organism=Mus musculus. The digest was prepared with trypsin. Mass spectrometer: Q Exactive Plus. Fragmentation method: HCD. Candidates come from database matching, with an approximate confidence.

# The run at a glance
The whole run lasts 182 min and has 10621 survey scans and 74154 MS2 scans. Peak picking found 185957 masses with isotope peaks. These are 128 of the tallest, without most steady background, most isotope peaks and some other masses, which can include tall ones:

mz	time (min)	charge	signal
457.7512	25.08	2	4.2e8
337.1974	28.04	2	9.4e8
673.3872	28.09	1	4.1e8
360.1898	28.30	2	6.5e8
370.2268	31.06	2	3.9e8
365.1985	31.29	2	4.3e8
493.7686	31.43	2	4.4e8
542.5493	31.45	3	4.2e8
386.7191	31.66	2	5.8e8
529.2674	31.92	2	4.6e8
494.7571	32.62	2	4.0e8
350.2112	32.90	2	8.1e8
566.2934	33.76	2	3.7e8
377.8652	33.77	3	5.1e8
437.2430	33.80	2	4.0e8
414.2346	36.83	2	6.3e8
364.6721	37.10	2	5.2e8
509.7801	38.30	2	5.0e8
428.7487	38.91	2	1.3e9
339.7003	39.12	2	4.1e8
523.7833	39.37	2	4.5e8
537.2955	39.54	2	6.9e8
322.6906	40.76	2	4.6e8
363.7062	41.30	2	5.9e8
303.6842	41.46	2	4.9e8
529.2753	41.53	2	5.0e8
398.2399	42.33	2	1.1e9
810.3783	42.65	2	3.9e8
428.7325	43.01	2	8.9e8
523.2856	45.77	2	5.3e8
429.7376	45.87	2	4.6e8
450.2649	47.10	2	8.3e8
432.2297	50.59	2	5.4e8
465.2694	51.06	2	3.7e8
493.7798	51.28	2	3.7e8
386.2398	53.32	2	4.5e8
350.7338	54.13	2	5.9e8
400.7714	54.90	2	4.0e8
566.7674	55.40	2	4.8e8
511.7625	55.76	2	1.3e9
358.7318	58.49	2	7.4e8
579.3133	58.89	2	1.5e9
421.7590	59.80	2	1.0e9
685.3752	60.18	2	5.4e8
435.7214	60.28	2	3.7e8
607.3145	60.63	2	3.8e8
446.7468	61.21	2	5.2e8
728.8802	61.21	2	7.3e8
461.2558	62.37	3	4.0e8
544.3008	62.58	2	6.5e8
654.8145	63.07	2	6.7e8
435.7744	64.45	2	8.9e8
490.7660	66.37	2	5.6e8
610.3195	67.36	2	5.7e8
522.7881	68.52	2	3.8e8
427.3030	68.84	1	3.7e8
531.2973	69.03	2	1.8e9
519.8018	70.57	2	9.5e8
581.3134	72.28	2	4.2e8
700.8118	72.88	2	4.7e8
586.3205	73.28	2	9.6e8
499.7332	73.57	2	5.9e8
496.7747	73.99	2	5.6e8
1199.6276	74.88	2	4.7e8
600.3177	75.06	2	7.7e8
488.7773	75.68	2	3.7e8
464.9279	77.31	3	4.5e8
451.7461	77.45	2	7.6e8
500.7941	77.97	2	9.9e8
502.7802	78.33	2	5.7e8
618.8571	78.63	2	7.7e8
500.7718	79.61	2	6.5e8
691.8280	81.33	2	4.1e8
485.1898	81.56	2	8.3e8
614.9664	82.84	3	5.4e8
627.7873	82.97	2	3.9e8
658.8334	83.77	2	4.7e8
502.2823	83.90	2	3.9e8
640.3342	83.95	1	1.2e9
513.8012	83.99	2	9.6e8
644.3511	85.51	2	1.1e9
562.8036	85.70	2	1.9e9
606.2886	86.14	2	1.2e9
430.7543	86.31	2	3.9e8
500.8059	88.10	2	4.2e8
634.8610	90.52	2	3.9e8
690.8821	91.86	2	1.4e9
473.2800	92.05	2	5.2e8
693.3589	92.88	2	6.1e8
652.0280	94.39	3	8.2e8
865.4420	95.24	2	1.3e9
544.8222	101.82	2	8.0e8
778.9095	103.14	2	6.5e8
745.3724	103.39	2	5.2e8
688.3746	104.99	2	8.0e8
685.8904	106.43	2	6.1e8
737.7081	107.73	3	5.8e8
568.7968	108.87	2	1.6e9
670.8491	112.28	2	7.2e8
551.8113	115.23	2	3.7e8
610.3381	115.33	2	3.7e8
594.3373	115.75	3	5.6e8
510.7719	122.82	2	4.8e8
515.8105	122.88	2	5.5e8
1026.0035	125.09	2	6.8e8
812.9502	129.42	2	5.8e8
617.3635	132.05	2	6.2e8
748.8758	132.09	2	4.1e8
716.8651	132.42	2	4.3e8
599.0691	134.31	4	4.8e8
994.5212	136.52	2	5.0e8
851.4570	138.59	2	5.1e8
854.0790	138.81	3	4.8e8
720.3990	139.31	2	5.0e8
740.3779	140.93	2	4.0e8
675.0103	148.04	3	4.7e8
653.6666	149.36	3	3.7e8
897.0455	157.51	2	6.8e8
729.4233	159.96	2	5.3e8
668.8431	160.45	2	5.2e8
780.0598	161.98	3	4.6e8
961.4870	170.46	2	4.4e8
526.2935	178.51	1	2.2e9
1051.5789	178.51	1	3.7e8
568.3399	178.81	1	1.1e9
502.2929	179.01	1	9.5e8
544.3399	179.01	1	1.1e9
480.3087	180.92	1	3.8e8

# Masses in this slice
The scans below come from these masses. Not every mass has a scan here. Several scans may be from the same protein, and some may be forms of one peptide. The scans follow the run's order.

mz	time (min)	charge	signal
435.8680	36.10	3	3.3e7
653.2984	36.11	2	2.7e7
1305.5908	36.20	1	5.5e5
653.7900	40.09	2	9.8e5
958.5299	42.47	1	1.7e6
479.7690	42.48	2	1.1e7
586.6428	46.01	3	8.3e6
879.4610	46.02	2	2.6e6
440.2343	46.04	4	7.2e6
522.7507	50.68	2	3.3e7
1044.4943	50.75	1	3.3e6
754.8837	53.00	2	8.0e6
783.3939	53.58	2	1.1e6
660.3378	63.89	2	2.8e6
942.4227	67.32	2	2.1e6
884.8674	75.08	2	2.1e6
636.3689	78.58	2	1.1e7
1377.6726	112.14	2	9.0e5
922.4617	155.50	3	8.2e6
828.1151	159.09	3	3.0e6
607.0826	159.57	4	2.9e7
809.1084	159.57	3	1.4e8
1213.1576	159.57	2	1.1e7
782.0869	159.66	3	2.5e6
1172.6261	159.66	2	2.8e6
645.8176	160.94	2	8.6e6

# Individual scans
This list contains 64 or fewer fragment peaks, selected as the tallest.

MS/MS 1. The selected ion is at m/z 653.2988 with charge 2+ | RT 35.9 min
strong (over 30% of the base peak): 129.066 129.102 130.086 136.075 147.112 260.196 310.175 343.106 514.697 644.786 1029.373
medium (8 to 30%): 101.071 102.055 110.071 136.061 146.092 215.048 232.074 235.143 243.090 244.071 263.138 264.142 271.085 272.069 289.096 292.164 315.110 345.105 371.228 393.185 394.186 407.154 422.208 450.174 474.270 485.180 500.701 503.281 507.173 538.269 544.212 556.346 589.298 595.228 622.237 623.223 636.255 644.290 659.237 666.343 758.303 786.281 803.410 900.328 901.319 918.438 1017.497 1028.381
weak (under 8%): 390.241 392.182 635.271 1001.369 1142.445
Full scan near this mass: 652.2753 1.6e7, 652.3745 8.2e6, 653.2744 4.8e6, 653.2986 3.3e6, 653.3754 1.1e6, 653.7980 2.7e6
Ions assigned: y_1 147.11 | y_1-H2O 129.10 | y_1-NH3 130.09 | y_2 260.20 | precursor-NH3 2+ 644.79 | imm(Y) 136.08 | b_8-NH3 1029.37 | b_8-H2O 2+ 514.70 | a_1 101.07 | b_2-NH3 272.07 | precursor-H2O 2+ 644.29 | b_5-NH3 623.22 | b_7-NH3 900.33 | y_6 803.41 | y_5 666.34 | b_7-H2O 2+ 450.17 | b_4-H2O 485.18 | imm(H) 110.07 | b_2 289.10 | y_8 1017.50 | imm(E) 102.06 | y_4 503.28 | y_3-H2O 371.23 | b_6-NH3 786.28 | b_8-H2O 1028.38 | b_2-H2O 271.09 | b_5-H2O 622.24 | int. HYNE 544.21 | int. YNE 407.15 | b_9-NH3 1142.45
Peptide matches:
1. QC[Carbamidomethyl]VDHYNEIK	0.99
From: NADH dehydrogenase [ubiquinone] 1 alpha subcomplex subunit 10, mitochondrial (Ndufa10, Q99LC3)

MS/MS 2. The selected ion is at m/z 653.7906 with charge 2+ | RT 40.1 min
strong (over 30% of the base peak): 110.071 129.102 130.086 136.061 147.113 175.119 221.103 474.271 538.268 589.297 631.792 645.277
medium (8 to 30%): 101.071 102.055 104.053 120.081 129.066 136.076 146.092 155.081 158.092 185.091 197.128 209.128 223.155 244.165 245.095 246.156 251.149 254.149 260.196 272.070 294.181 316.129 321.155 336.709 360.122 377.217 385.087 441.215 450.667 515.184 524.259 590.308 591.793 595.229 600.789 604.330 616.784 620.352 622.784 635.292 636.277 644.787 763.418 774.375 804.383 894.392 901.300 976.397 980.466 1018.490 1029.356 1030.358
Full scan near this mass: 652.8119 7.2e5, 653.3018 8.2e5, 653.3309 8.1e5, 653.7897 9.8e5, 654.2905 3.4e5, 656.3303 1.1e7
Relative to scan 1, the neutral mass is about 0.98 Da heavier. Shared peaks include scan 1's y_1 and y_2. Moved by the same mass: that scan's y_6 to 804.38, y_8 to 1018.49.
Ions assigned: imm(H) 110.07 | y_1 147.11 | y_1-H2O 129.10 | y_1-NH3 130.09 | precursor-NH3 2+ 645.28 | imm(Y) 136.08 | precursor-H2O 2+ 644.79 | b_8-NH3 1030.36 | y_2 260.20 | b_8-H2O 2+ 515.18 | b_7-NH3 901.30 | a_1 101.07 | y_8 1018.49 | imm(E) 102.06 | y_6 804.38 | b_7-H2O 2+ 450.67 | b_2-NH3 272.07 | b_8-H2O 1029.36
Peptide matches:
1. QC[Carbamidomethyl]VDHYN[Deamidated]EIK	0.55
2. something unlisted	0.45
From: NADH dehydrogenase [ubiquinone] 1 alpha subcomplex subunit 10, mitochondrial (Ndufa10, Q99LC3), if the peptide is right

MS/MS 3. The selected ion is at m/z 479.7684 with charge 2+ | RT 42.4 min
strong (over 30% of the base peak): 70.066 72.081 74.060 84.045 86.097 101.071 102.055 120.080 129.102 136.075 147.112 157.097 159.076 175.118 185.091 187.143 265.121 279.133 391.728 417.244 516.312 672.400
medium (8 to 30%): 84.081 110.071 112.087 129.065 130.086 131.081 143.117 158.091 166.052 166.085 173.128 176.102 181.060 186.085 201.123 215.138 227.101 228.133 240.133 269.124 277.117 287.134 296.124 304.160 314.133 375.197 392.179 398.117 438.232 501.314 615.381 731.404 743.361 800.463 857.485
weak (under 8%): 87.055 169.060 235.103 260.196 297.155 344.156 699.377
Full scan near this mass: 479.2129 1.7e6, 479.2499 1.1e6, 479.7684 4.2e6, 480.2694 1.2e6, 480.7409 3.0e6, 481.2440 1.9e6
Ions assigned: imm(L/I) 86.10 | y_6 672.40 | imm(Q) 101.07 | imm(V) 72.08 | y_1 175.12 | y_4 516.31 | imm(E-H2O) 84.05 | a_1 74.06 | int. GV 157.10 | y_7-H2O 2+ 391.73 | imm(E) 102.06 | y_3 417.24 | int. GV-CO 129.10 | b_2 159.08 | b_3 287.13 | a_2 131.08 | y_2 304.16 | y_5 615.38 | int. GQ 186.09 | b_3-H2O 269.12 | y_1-NH3 158.09 | y_7 800.46 | imm(R-NH3) 112.09 | y_8 857.49 | b_4 344.16
Peptide matches:
1. TGQGVVLER	0.99
From: NADH dehydrogenase [ubiquinone] 1 alpha subcomplex subunit 10, mitochondrial (Ndufa10, Q99LC3)

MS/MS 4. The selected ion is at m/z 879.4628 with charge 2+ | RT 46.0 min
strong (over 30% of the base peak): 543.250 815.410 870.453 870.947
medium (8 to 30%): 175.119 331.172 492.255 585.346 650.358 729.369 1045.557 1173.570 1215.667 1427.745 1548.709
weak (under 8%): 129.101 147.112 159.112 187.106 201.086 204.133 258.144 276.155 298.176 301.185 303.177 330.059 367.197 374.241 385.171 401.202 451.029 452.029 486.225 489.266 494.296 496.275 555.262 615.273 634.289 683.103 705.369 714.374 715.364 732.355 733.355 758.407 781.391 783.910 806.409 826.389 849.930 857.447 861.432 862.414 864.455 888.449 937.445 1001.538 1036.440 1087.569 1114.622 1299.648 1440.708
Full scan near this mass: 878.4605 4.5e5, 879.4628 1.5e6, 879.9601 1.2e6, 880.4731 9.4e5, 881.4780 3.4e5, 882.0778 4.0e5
Ions assigned: precursor-NH3 2+ 870.95 | b_5 543.25 | b_13 2+ 729.37 | y_11 1215.67 | y_5 585.35 | b_3 331.17 | y_13 1427.75 | b_11 1173.57 | y_13 2+ 714.37 | b_15 2+ 806.41 | y_3 301.19 | y_9 1001.54 | y_1 147.11 | y_8 888.45 | y_1-H2O 129.10 | y_13-H2O 2+ 705.37 | y_10 1114.62 | y_2-NH3 187.11 | b_13-NH3 1440.71 | y_14-NH3 2+ 783.91 | a_3 303.18 | y_2 204.13
Peptide matches:
1. SSRPDTLLSSEQRPGK	0.99
From: Microtubule-associated protein 1A (Map1a, Q9QYR6)

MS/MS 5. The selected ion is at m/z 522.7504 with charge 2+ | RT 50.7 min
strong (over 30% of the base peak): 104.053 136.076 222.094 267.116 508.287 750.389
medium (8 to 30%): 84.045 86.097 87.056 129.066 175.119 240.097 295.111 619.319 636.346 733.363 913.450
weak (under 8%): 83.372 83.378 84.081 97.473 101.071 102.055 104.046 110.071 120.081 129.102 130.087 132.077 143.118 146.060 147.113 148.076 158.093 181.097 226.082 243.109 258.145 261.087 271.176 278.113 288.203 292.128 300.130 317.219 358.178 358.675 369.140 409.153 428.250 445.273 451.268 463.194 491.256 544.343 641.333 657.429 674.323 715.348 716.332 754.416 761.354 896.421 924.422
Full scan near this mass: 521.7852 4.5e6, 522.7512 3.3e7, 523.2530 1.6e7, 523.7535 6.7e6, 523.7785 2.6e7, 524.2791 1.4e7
Ions assigned: a_2 267.12 | y_6 750.39 | imm(M) 104.05 | imm(Y) 136.08 | y_4 508.29 | y_7 913.45 | imm(L/I) 86.10 | y_1 175.12 | y_5 636.35 | y_6-NH3 733.36 | b_2 295.11 | imm(Q-NH3) 84.05 | imm(N) 87.06 | y_5-NH3 619.32 | y_1-NH3 158.09 | y_3 451.27 | y_2 288.20 | int. YN 278.11 | y_7-NH3 896.42 | int. NQ 243.11 | int. NQG 300.13 | y_2-NH3 271.18 | b_3 409.15 | int. YNQG 463.19 | imm(Q) 101.07 | y_4-NH3 491.26
Peptide matches:
1. MYNQGYIR	0.99
From: NADH dehydrogenase [ubiquinone] 1 alpha subcomplex subunit 10, mitochondrial (Ndufa10, Q99LC3)

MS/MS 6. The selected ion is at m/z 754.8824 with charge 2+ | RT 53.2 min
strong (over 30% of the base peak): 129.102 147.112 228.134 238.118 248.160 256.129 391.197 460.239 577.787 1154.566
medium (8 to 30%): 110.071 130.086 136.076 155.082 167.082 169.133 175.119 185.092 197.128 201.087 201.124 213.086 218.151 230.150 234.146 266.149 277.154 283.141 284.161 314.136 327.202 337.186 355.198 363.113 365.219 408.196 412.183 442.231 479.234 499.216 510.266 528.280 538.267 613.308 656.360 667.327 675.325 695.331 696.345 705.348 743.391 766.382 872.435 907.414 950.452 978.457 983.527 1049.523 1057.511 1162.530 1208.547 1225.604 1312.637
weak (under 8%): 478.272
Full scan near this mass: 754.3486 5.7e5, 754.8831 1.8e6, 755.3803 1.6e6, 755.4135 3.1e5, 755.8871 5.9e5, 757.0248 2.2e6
Ions assigned: y_11 1154.57 | y_4 460.24 | y_2 248.16 | y_11 2+ 577.79 | y_1-H2O 129.10 | int. PSA 256.13 | int. PSA-H2O 238.12 | y_1 147.11 | b_2 197.13 | y_14 2+ 705.35 | b_4 355.20 | y_13 1312.64 | y_6 656.36 | b_4-H2O 337.19 | a_4 327.20 | int. PGQ 283.14 | b_3 284.16 | a_2 169.13 | y_7 743.39 | y_10 1057.51 | b_3-H2O 266.15 | int. PS 185.09 | y_4-H2O 442.23 | b_11 1049.52 | y_8 872.44 | int. PGQES 499.22 | int. PD 213.09 | y_12 2+ 613.31 | int. PS-H2O 167.08 | int. PGQE 412.18 | b_10 950.45 | y_1-NH3 130.09 | y_14-H2O 2+ 696.35 | y_2-H2O 230.15 | y_12 1225.60 | int. ESP 314.14 | int. PG 155.08
Peptide matches:
1. VPSAPGQESPVPDTK	0.99
From: Microtubule-associated protein 1A (Map1a, Q9QYR6)

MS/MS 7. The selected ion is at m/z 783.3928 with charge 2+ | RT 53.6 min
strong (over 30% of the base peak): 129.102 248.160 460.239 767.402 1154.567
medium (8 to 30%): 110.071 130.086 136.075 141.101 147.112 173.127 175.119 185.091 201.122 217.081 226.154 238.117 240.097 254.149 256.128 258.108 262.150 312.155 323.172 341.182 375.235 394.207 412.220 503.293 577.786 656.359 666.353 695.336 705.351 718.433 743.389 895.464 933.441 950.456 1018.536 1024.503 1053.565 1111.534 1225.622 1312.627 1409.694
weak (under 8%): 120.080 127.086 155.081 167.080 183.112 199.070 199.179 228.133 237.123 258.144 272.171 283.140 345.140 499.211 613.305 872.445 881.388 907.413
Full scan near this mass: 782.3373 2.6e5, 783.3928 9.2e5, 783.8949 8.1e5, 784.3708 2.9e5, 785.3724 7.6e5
Compared with scan 6, the neutral mass is about 57.02 Da heavier. Recurring here: scan 6's y_7, y_8, y_11, y_11 2+, y_12, y_12 2+, y_13 and y_14 2+. Shifted by that mass: scan 6's b_2 to 254.15, b_3 to 341.18, b_4 to 412.22.
Ions assigned: a_1 129.10 | y_4 460.24 | y_11 1154.57 | y_2 248.16 | y_14 1409.69 | y_14 2+ 705.35 | y_13 1312.63 | int. PSA-H2O 238.12 | y_6 656.36 | b_4-H2O 394.21 | y_11 2+ 577.79 | int. PSA 256.13 | y_7 743.39 | y_1 147.11 | b_2 254.15 | a_2 226.15 | int. VPD 312.16 | int. PS 185.09 | b_4 412.22 | int. QE 258.11 | int. QE-H2O 240.10 | b_3 341.18 | int. ES 217.08 | b_3-H2O 323.17 | y_1-NH3 130.09 | y_12 1225.62 | int. QES 345.14 | int. PS-H2O 167.08 | int. PGQES 499.21 | int. PG-CO 127.09 | int. ES-H2O 199.07 | int. PGQ 283.14 | y_8 872.45 | y_12 2+ 613.31 | int. PG 155.08
Peptide matches:
1. [Carbamidomethyl]-VPSAPGQESPVPDTK	0.80
2. something unlisted	0.20
From: Microtubule-associated protein 1A (Map1a, Q9QYR6), if the peptide is right

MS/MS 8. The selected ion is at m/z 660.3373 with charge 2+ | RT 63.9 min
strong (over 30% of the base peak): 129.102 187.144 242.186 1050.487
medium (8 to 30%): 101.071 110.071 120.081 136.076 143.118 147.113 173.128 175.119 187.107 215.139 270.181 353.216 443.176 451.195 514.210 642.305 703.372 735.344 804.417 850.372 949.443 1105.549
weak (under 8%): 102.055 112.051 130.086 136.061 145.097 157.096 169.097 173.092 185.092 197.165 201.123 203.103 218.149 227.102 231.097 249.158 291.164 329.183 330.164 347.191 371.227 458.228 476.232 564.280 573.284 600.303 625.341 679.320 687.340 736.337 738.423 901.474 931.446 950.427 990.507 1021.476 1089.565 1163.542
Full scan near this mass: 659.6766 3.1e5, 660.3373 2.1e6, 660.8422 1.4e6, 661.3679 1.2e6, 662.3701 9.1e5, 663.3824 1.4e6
Ions assigned: a_1 129.10 | a_2 242.19 | y_10 1050.49 | int. IT-CO 187.14 | y_4 451.20 | y_8 850.37 | y_7 735.34 | int. IT 215.14 | y_2-NH3 187.11 | y_1 147.11 | b_2 270.18 | int. TV-CO 173.13 | y_9 949.44 | b_3-H2O 353.22 | int. TV 201.12 | y_1-NH3 130.09 | y_3 291.16 | y_5 564.28 | y_11-H2O 2+ 573.28 | b_3 371.23 | b_1 157.10
Peptide matches:
1. [Carbamidomethyl]-VITVDGNIC[Carbamidomethyl]SGK	0.85
2. something unlisted	0.15
From: NADH dehydrogenase [ubiquinone] 1 alpha subcomplex subunit 10, mitochondrial (Ndufa10, Q99LC3)

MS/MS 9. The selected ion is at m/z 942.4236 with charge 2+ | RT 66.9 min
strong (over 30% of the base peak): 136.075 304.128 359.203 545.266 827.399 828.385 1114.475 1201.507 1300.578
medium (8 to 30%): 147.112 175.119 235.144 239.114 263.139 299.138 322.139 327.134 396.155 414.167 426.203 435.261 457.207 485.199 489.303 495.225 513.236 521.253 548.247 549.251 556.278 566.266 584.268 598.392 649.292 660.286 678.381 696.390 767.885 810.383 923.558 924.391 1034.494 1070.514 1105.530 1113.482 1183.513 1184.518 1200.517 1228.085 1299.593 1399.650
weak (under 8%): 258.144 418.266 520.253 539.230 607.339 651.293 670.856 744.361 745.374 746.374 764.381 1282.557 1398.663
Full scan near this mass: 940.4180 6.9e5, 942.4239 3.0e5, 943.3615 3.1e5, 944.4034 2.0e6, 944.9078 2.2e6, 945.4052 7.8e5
Ions assigned: y_8 828.39 | y_12 1201.51 | y_5 545.27 | imm(Y) 136.08 | y_13 1300.58 | b_3-H2O 304.13 | b_8 827.40 | y_3 359.20 | y_11 1114.48 | b_3 322.14 | b_4 485.20 | y_14 1399.65 | a_4 457.21 | y_1 175.12 | y_6 660.29 | b_5 584.27 | int. YY-CO 299.14 | int. YY 327.13 | a_5 556.28 | y_12-H2O isotope 1184.52 | int. YV 263.14 | int. SYYV 513.24 | int. YV-CO 235.14 | b_5-H2O 566.27 | y_12-H2O 1183.51 | int. SYY 414.17 | int. SYY-H2O 396.16 | int. YYV 426.20 | y_8-H2O 810.38 | y_13-H2O 1282.56
Peptide matches:
1. ASYYVVSGNDPAN[Deamidated]GEPSR	0.98
From: Microtubule-associated protein 1A (Map1a, Q9QYR6)

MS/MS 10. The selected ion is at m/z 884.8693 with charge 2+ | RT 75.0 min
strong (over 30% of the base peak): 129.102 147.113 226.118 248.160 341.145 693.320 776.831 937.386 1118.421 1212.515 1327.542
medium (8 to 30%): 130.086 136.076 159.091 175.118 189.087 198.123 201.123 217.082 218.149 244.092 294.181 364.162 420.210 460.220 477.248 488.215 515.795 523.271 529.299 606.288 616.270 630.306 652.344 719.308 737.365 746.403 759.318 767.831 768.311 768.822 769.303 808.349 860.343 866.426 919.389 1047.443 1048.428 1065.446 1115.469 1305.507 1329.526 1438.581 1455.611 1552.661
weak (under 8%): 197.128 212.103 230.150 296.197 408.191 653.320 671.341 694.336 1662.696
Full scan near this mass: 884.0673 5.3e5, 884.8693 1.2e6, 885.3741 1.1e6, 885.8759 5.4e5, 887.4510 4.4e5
Ions assigned: y_13 2+ 776.83 | int. PQD 341.15 | y_11 1327.54 | int. PQ 226.12 | y_2 248.16 | y_1-H2O 129.10 | y_10 1212.52 | y_6 693.32 | y_8 937.39 | y_1 147.11 | y_13-NH3 2+ 768.31 | a_2 189.09 | y_4 420.21 | y_7 808.35 | y_9-NH3 1048.43 | y_9 1065.45 | b_2 217.08 | y_1-NH3 130.09 | y_5 606.29 | int. PQDF 488.22 | int. PQDFQ 616.27 | int. PQ-CO 198.12 | y_13 1552.66 | y_9-H2O 1047.44 | y_12-NH3 1438.58 | y_12 1455.61 | int. QD 244.09 | imm(W) 159.09 | y_8-H2O 919.39 | y_13-H2O 2+ 767.83 | y_2-H2O 230.15
Peptide matches:
1. SEPQDFQEDSWGDTK	0.99
From: Microtubule-associated protein 1A (Map1a, Q9QYR6)

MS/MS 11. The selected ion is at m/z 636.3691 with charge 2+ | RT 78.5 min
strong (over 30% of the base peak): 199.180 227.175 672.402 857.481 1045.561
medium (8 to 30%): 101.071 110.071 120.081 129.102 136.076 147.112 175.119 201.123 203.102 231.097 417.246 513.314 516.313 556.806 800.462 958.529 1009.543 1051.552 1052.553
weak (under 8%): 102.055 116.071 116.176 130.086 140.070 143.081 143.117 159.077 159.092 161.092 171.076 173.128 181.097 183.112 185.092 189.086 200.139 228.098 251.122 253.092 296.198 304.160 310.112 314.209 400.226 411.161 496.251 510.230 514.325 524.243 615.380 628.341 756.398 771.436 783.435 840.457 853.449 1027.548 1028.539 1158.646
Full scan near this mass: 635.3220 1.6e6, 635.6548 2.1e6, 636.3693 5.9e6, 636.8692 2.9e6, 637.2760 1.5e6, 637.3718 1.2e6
Against scan 3, the neutral mass is about 313.20 Da heavier. Recurring here: that scan's y_1, y_2, y_3, y_4, y_5, y_6, y_7 and y_8.
Ions assigned: y_10 1045.56 | a_2 199.18 | y_6 672.40 | y_8 857.48 | b_2 227.18 | y_9 958.53 | y_1 175.12 | y_4 516.31 | y_7 800.46 | imm(Q) 101.07 | int. LS 201.12 | y_3 417.25 | int. ST 189.09 | y_5 615.38 | y_2 304.16 | int. ST-H2O 171.08 | imm(E) 102.06 | int. ST-CO 161.09 | int. LS-CO 173.13 | b_3-H2O 296.20 | y_10-NH3 1028.54 | b_3 314.21 | y_11 1158.65 | int. TG 159.08 | int. LS-H2O 183.11 | y_8-NH3 840.46 | y_10-H2O 1027.55 | y_7-NH3 783.44
Peptide matches:
1. LLSTGQGVVLER	0.99
From: NADH dehydrogenase [ubiquinone] 1 alpha subcomplex subunit 10, mitochondrial (Ndufa10, Q99LC3)

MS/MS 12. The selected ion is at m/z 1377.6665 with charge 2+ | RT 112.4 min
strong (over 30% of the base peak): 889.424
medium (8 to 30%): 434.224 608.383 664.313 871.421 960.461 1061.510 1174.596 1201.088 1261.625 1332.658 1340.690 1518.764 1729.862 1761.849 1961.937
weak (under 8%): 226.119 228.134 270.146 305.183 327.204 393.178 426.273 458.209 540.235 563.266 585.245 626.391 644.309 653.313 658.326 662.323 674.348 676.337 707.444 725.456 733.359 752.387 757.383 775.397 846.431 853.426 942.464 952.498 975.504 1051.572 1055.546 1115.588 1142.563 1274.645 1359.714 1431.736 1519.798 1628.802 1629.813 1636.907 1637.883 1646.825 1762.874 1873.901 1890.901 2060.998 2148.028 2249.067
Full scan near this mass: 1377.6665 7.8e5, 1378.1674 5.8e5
Ions assigned: y_8 889.42 | y_9 960.46 | y_10 1061.51 | y_13 1332.66 | y_12 1261.63 | y_19 1961.94 | y_6 664.31 | y_11 1174.60 | y_15 1518.76 | y_4 434.22 | y_8-H2O 871.42 | y_17 1761.85 | y_14 1431.74 | y_18 1890.90 | b_8-H2O 775.40 | y_5 563.27 | y_16 1646.83 | b_3-H2O 270.15 | y_3 305.18 | y_20 2061.00 | y_13-NH3 2+ 658.33 | b_9-H2O 846.43 | int. SSFA 393.18 | y_22 2249.07 | int. PQ 226.12 | y_21 2148.03 | y_16-H2O 1628.80
Peptide matches:
1. LSSFATSVAEDQSVASLTAPQTEETGK	0.99
From: Microtubule-associated protein 1A (Map1a, Q9QYR6)

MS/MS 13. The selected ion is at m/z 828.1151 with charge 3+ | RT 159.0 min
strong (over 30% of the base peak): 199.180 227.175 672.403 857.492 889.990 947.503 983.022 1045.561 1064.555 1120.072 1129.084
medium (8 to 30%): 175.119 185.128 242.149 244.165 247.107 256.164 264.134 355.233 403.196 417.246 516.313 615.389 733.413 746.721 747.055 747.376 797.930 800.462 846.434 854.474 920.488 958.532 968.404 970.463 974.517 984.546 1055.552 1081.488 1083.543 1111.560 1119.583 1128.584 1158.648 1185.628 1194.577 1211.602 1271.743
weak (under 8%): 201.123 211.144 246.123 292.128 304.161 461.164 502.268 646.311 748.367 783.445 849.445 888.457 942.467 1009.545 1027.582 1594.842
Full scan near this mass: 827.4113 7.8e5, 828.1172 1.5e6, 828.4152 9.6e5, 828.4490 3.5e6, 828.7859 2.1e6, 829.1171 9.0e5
Compared with scan 11, this peptide measures about 1210.60 Da heavier. The peaks in common include scan 11's y_2, y_3, y_4, y_6, y_7, y_9, y_10 and y_11.
Ions assigned: y_19 2+ 1064.56 | y_20-NH3 2+ 1120.07 | a_2 199.18 | y_10 1045.56 | y_18 2+ 983.02 | y_16 2+ 889.99 | y_17 2+ 947.50 | y_6 672.40 | y_20 2+ isotope 1129.08 | b_2 227.18 | y_1 175.12 | b_3 355.23 | y_9 958.53 | y_11 1158.65 | y_20 2+ 1128.58 | y_4 516.31 | int. LQ 242.15 | y_20-H2O 2+ 1119.58 | int. AL 185.13 | y_14 2+ 797.93 | y_3 417.25 | y_15 2+ 854.47 | b_10-NH3 1194.58 | y_7 800.46 | y_13 2+ 733.41 | int. QY-CO 264.13 | y_18-NH3 2+ 974.52 | y_19-H2O 2+ 1055.55 | int. GVV 256.16 | b_10 1211.60 | y_2 304.16 | y_14 1594.84 | int. QY 292.13 | int. LS 201.12
Peptide matches:
1. LLQYADALEH[Carbamidomethyl]LLSTGQGVVLER	0.90
From: NADH dehydrogenase [ubiquinone] 1 alpha subcomplex subunit 10, mitochondrial (Ndufa10, Q99LC3)

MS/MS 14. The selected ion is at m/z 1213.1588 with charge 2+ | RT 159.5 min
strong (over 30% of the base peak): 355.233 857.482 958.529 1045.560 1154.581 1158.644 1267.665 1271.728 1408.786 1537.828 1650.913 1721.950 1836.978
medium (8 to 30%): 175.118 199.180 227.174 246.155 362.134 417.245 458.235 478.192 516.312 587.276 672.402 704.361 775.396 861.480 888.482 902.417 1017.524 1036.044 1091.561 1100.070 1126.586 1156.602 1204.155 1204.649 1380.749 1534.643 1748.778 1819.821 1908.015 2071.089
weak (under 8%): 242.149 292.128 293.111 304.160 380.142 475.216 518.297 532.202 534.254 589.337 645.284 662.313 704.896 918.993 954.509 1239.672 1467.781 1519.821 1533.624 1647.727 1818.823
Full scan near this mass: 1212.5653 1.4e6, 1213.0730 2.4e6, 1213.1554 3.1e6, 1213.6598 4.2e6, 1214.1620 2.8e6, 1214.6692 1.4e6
Compared with scan 13, this peptide measures about 57.02 Da lighter. Shared peaks include scan 13's y_1, y_2, y_3, y_4, y_6, y_9, y_10 and y_11. Shifted by that mass, divided by the ion's charge: scan 13's b_10 to 1154.58, y_13 2+ to 704.90, y_14 to 1537.83, y_16 2+ to 861.48, y_17 2+ to 918.99.
Ions assigned: y_11 1158.64 | y_13 1408.79 | y_10 1045.56 | y_14 1537.83 | y_12 1271.73 | b_10 1154.58 | b_11 1267.67 | y_15 1650.91 | y_8 857.48 | b_3 355.23 | y_9 958.53 | y_16 1721.95 | y_17 1836.98 | b_12 1380.75 | y_1 175.12 | precursor-NH3 2+ 1204.65 | y_18 1908.02 | b_7 775.40 | y_6 672.40 | y_20-NH3 2+ 1091.56 | y_4 516.31 | y_3 417.25 | y_19 2071.09 | y_16 2+ 861.48 | y_19 2+ 1036.04 | a_2 199.18 | precursor-H2O 2+ 1204.16 | b_2 227.17 | b_8 888.48 | b_9 1017.52 | b_6 704.36 | a_10 1126.59 | y_20 2+ 1100.07 | y_21 2+ 1156.60 | int. QYAD 478.19 | int. LQ 242.15 | b_4 518.30 | y_14-H2O 1519.82 | y_13 2+ 704.90 | a_11 1239.67 | y_18 2+ 954.51 | y_2 304.16 | b_13 1467.78 | int. QY 292.13 | y_17 2+ 918.99 | b_5 589.34
Peptide matches:
1. LLQYADALEHLLSTGQGVVLER	0.99
From: NADH dehydrogenase [ubiquinone] 1 alpha subcomplex subunit 10, mitochondrial (Ndufa10, Q99LC3)

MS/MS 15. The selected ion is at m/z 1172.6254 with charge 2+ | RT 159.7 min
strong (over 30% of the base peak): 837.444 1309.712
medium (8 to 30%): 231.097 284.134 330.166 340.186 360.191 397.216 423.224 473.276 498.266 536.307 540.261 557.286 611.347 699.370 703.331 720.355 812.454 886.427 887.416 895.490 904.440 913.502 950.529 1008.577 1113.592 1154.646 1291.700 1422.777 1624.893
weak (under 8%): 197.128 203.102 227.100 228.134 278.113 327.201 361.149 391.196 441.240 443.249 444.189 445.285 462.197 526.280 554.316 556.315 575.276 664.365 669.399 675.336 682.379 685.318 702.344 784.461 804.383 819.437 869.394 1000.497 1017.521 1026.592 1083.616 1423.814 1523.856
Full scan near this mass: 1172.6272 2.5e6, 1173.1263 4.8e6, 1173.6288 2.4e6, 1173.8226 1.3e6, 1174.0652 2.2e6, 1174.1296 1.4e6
Ions assigned: y_12 1309.71 | y_8 837.44 | b_2 231.10 | b_3 330.17 | b_6 720.36 | y_5 498.27 | int. IPVY 473.28 | int. PVY 360.19 | y_3 284.13 | y_9 950.53 | int. PVYLPE 699.37 | int. LPE 340.19 | y_6 611.35 | y_10 1113.59 | b_6-NH3 703.33 | b_5-NH3 540.26 | b_8-H2O 904.44 | b_5 557.29 | y_12-H2O 1291.70 | y_15 1624.89 | y_4 397.22 | int. NY 278.11 | b_4 443.25 | int. LN 228.13 | b_6-H2O 702.34 | int. PV 197.13 | int. PE 227.10 | int. PEITI 554.32 | int. VLN 327.20 | b_9-H2O 1017.52 | y_14 1523.86 | y_8-H2O 819.44 | a_2 203.10 | b_7-NH3 804.38 | int. LNY 391.20
Peptide matches:
1. TEVLNYTTIPVYLPEITIGAH	0.99
From: NADH dehydrogenase [ubiquinone] 1 alpha subcomplex subunit 10, mitochondrial (Ndufa10, Q99LC3)

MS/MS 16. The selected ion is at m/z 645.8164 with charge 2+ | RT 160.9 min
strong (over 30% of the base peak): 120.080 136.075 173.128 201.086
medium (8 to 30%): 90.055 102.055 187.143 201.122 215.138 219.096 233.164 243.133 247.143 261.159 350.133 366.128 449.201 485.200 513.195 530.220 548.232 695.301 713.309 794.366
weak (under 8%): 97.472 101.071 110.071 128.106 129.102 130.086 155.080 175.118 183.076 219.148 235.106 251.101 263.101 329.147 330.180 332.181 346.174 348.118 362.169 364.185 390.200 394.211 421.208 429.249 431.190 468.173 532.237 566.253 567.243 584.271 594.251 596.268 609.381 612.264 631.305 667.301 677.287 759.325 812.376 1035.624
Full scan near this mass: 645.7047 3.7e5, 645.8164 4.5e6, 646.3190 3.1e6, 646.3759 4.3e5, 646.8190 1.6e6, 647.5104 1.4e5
Ions assigned: y_2-H2O 201.09 | a_2 173.13 | imm(F) 120.08 | imm(Y) 136.08 | int. FL-CO 233.16 | int. LE 243.13 | int. LE-CO 215.14 | b_2 201.12 | imm(E) 102.06 | y_1 90.06 | int. FL 261.16 | b_6-H2O 695.30 | b_5-H2O 548.23 | int. FV 247.14 | int. SDF 350.13 | y_2 219.10 | int. YSD 366.13 | int. SDFV 449.20 | int. YSDF 513.20 | b_6 713.31 | b_7-H2O 794.37 | b_7 812.38 | int. DFV 362.17 | int. YSD-H2O 348.12 | int. FVF 394.21 | int. FV-CO 219.15 | int. FLE 390.20 | int. DF 263.10 | int. YS 251.10 | b_3-H2O 346.17 | b_3 364.19 | y_3 332.18 | int. DF-CO 235.11
Peptide matches:
1. SIYSDFVFLEA	0.99
From: NADH dehydrogenase [ubiquinone] 1 alpha subcomplex subunit 10, mitochondrial (Ndufa10, Q99LC3)

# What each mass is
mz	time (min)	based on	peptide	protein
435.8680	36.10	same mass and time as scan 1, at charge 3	QC[Carbamidomethyl]VDHYNEIK	Ndufa10
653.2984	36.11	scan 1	QC[Carbamidomethyl]VDHYNEIK	Ndufa10
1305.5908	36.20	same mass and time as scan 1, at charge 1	QC[Carbamidomethyl]VDHYNEIK	Ndufa10
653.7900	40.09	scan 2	QC[Carbamidomethyl]VDHYN[Deamidated]EIK (uncertain)	Ndufa10, if the peptide is right
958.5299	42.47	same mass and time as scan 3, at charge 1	TGQGVVLER	Ndufa10
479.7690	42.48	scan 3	TGQGVVLER	Ndufa10
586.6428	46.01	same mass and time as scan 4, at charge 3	SSRPDTLLSSEQRPGK	Map1a
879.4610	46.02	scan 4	SSRPDTLLSSEQRPGK	Map1a
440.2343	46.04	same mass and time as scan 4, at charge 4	SSRPDTLLSSEQRPGK	Map1a
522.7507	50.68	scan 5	MYNQGYIR	Ndufa10
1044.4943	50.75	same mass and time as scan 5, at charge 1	MYNQGYIR	Ndufa10
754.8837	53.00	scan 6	VPSAPGQESPVPDTK	Map1a
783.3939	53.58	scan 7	[Carbamidomethyl]-VPSAPGQESPVPDTK (uncertain)	Map1a, if the peptide is right
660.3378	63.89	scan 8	[Carbamidomethyl]-VITVDGNIC[Carbamidomethyl]SGK	Ndufa10
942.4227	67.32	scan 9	ASYYVVSGNDPAN[Deamidated]GEPSR	Map1a
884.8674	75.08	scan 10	SEPQDFQEDSWGDTK	Map1a
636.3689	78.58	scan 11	LLSTGQGVVLER	Ndufa10
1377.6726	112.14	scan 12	LSSFATSVAEDQSVASLTAPQTEETGK	Map1a
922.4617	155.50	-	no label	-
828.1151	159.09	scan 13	LLQYADALEH[Carbamidomethyl]LLSTGQGVVLER	Ndufa10
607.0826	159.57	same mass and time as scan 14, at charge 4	LLQYADALEHLLSTGQGVVLER	Ndufa10
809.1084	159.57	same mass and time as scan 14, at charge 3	LLQYADALEHLLSTGQGVVLER	Ndufa10
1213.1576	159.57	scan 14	LLQYADALEHLLSTGQGVVLER	Ndufa10
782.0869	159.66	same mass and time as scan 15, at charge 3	TEVLNYTTIPVYLPEITIGAH	Ndufa10
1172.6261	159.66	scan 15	TEVLNYTTIPVYLPEITIGAH	Ndufa10
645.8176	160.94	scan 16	SIYSDFVFLEA	Ndufa10

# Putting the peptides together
- Scans 1, 3, 5, 8, 11, 13, 14, 15 and 16: 8 peptides of NADH dehydrogenase [ubiquinone] 1 alpha subcomplex subunit 10, mitochondrial (Ndufa10, Q99LC3). These scans cover residues 59-70, 140-180, 182-191 and 302-322 of its 355 residues. Scan 2 may belong here too.
- Scans 4, 6, 9, 10 and 12: 5 peptides of Microtubule-associated protein 1A (Map1a, Q9QYR6). These scans cover residues 837-863, 1014-1028, 1781-1795, 2378-2393 and 2690-2707 of its 2776 residues. Scan 7 may belong here too.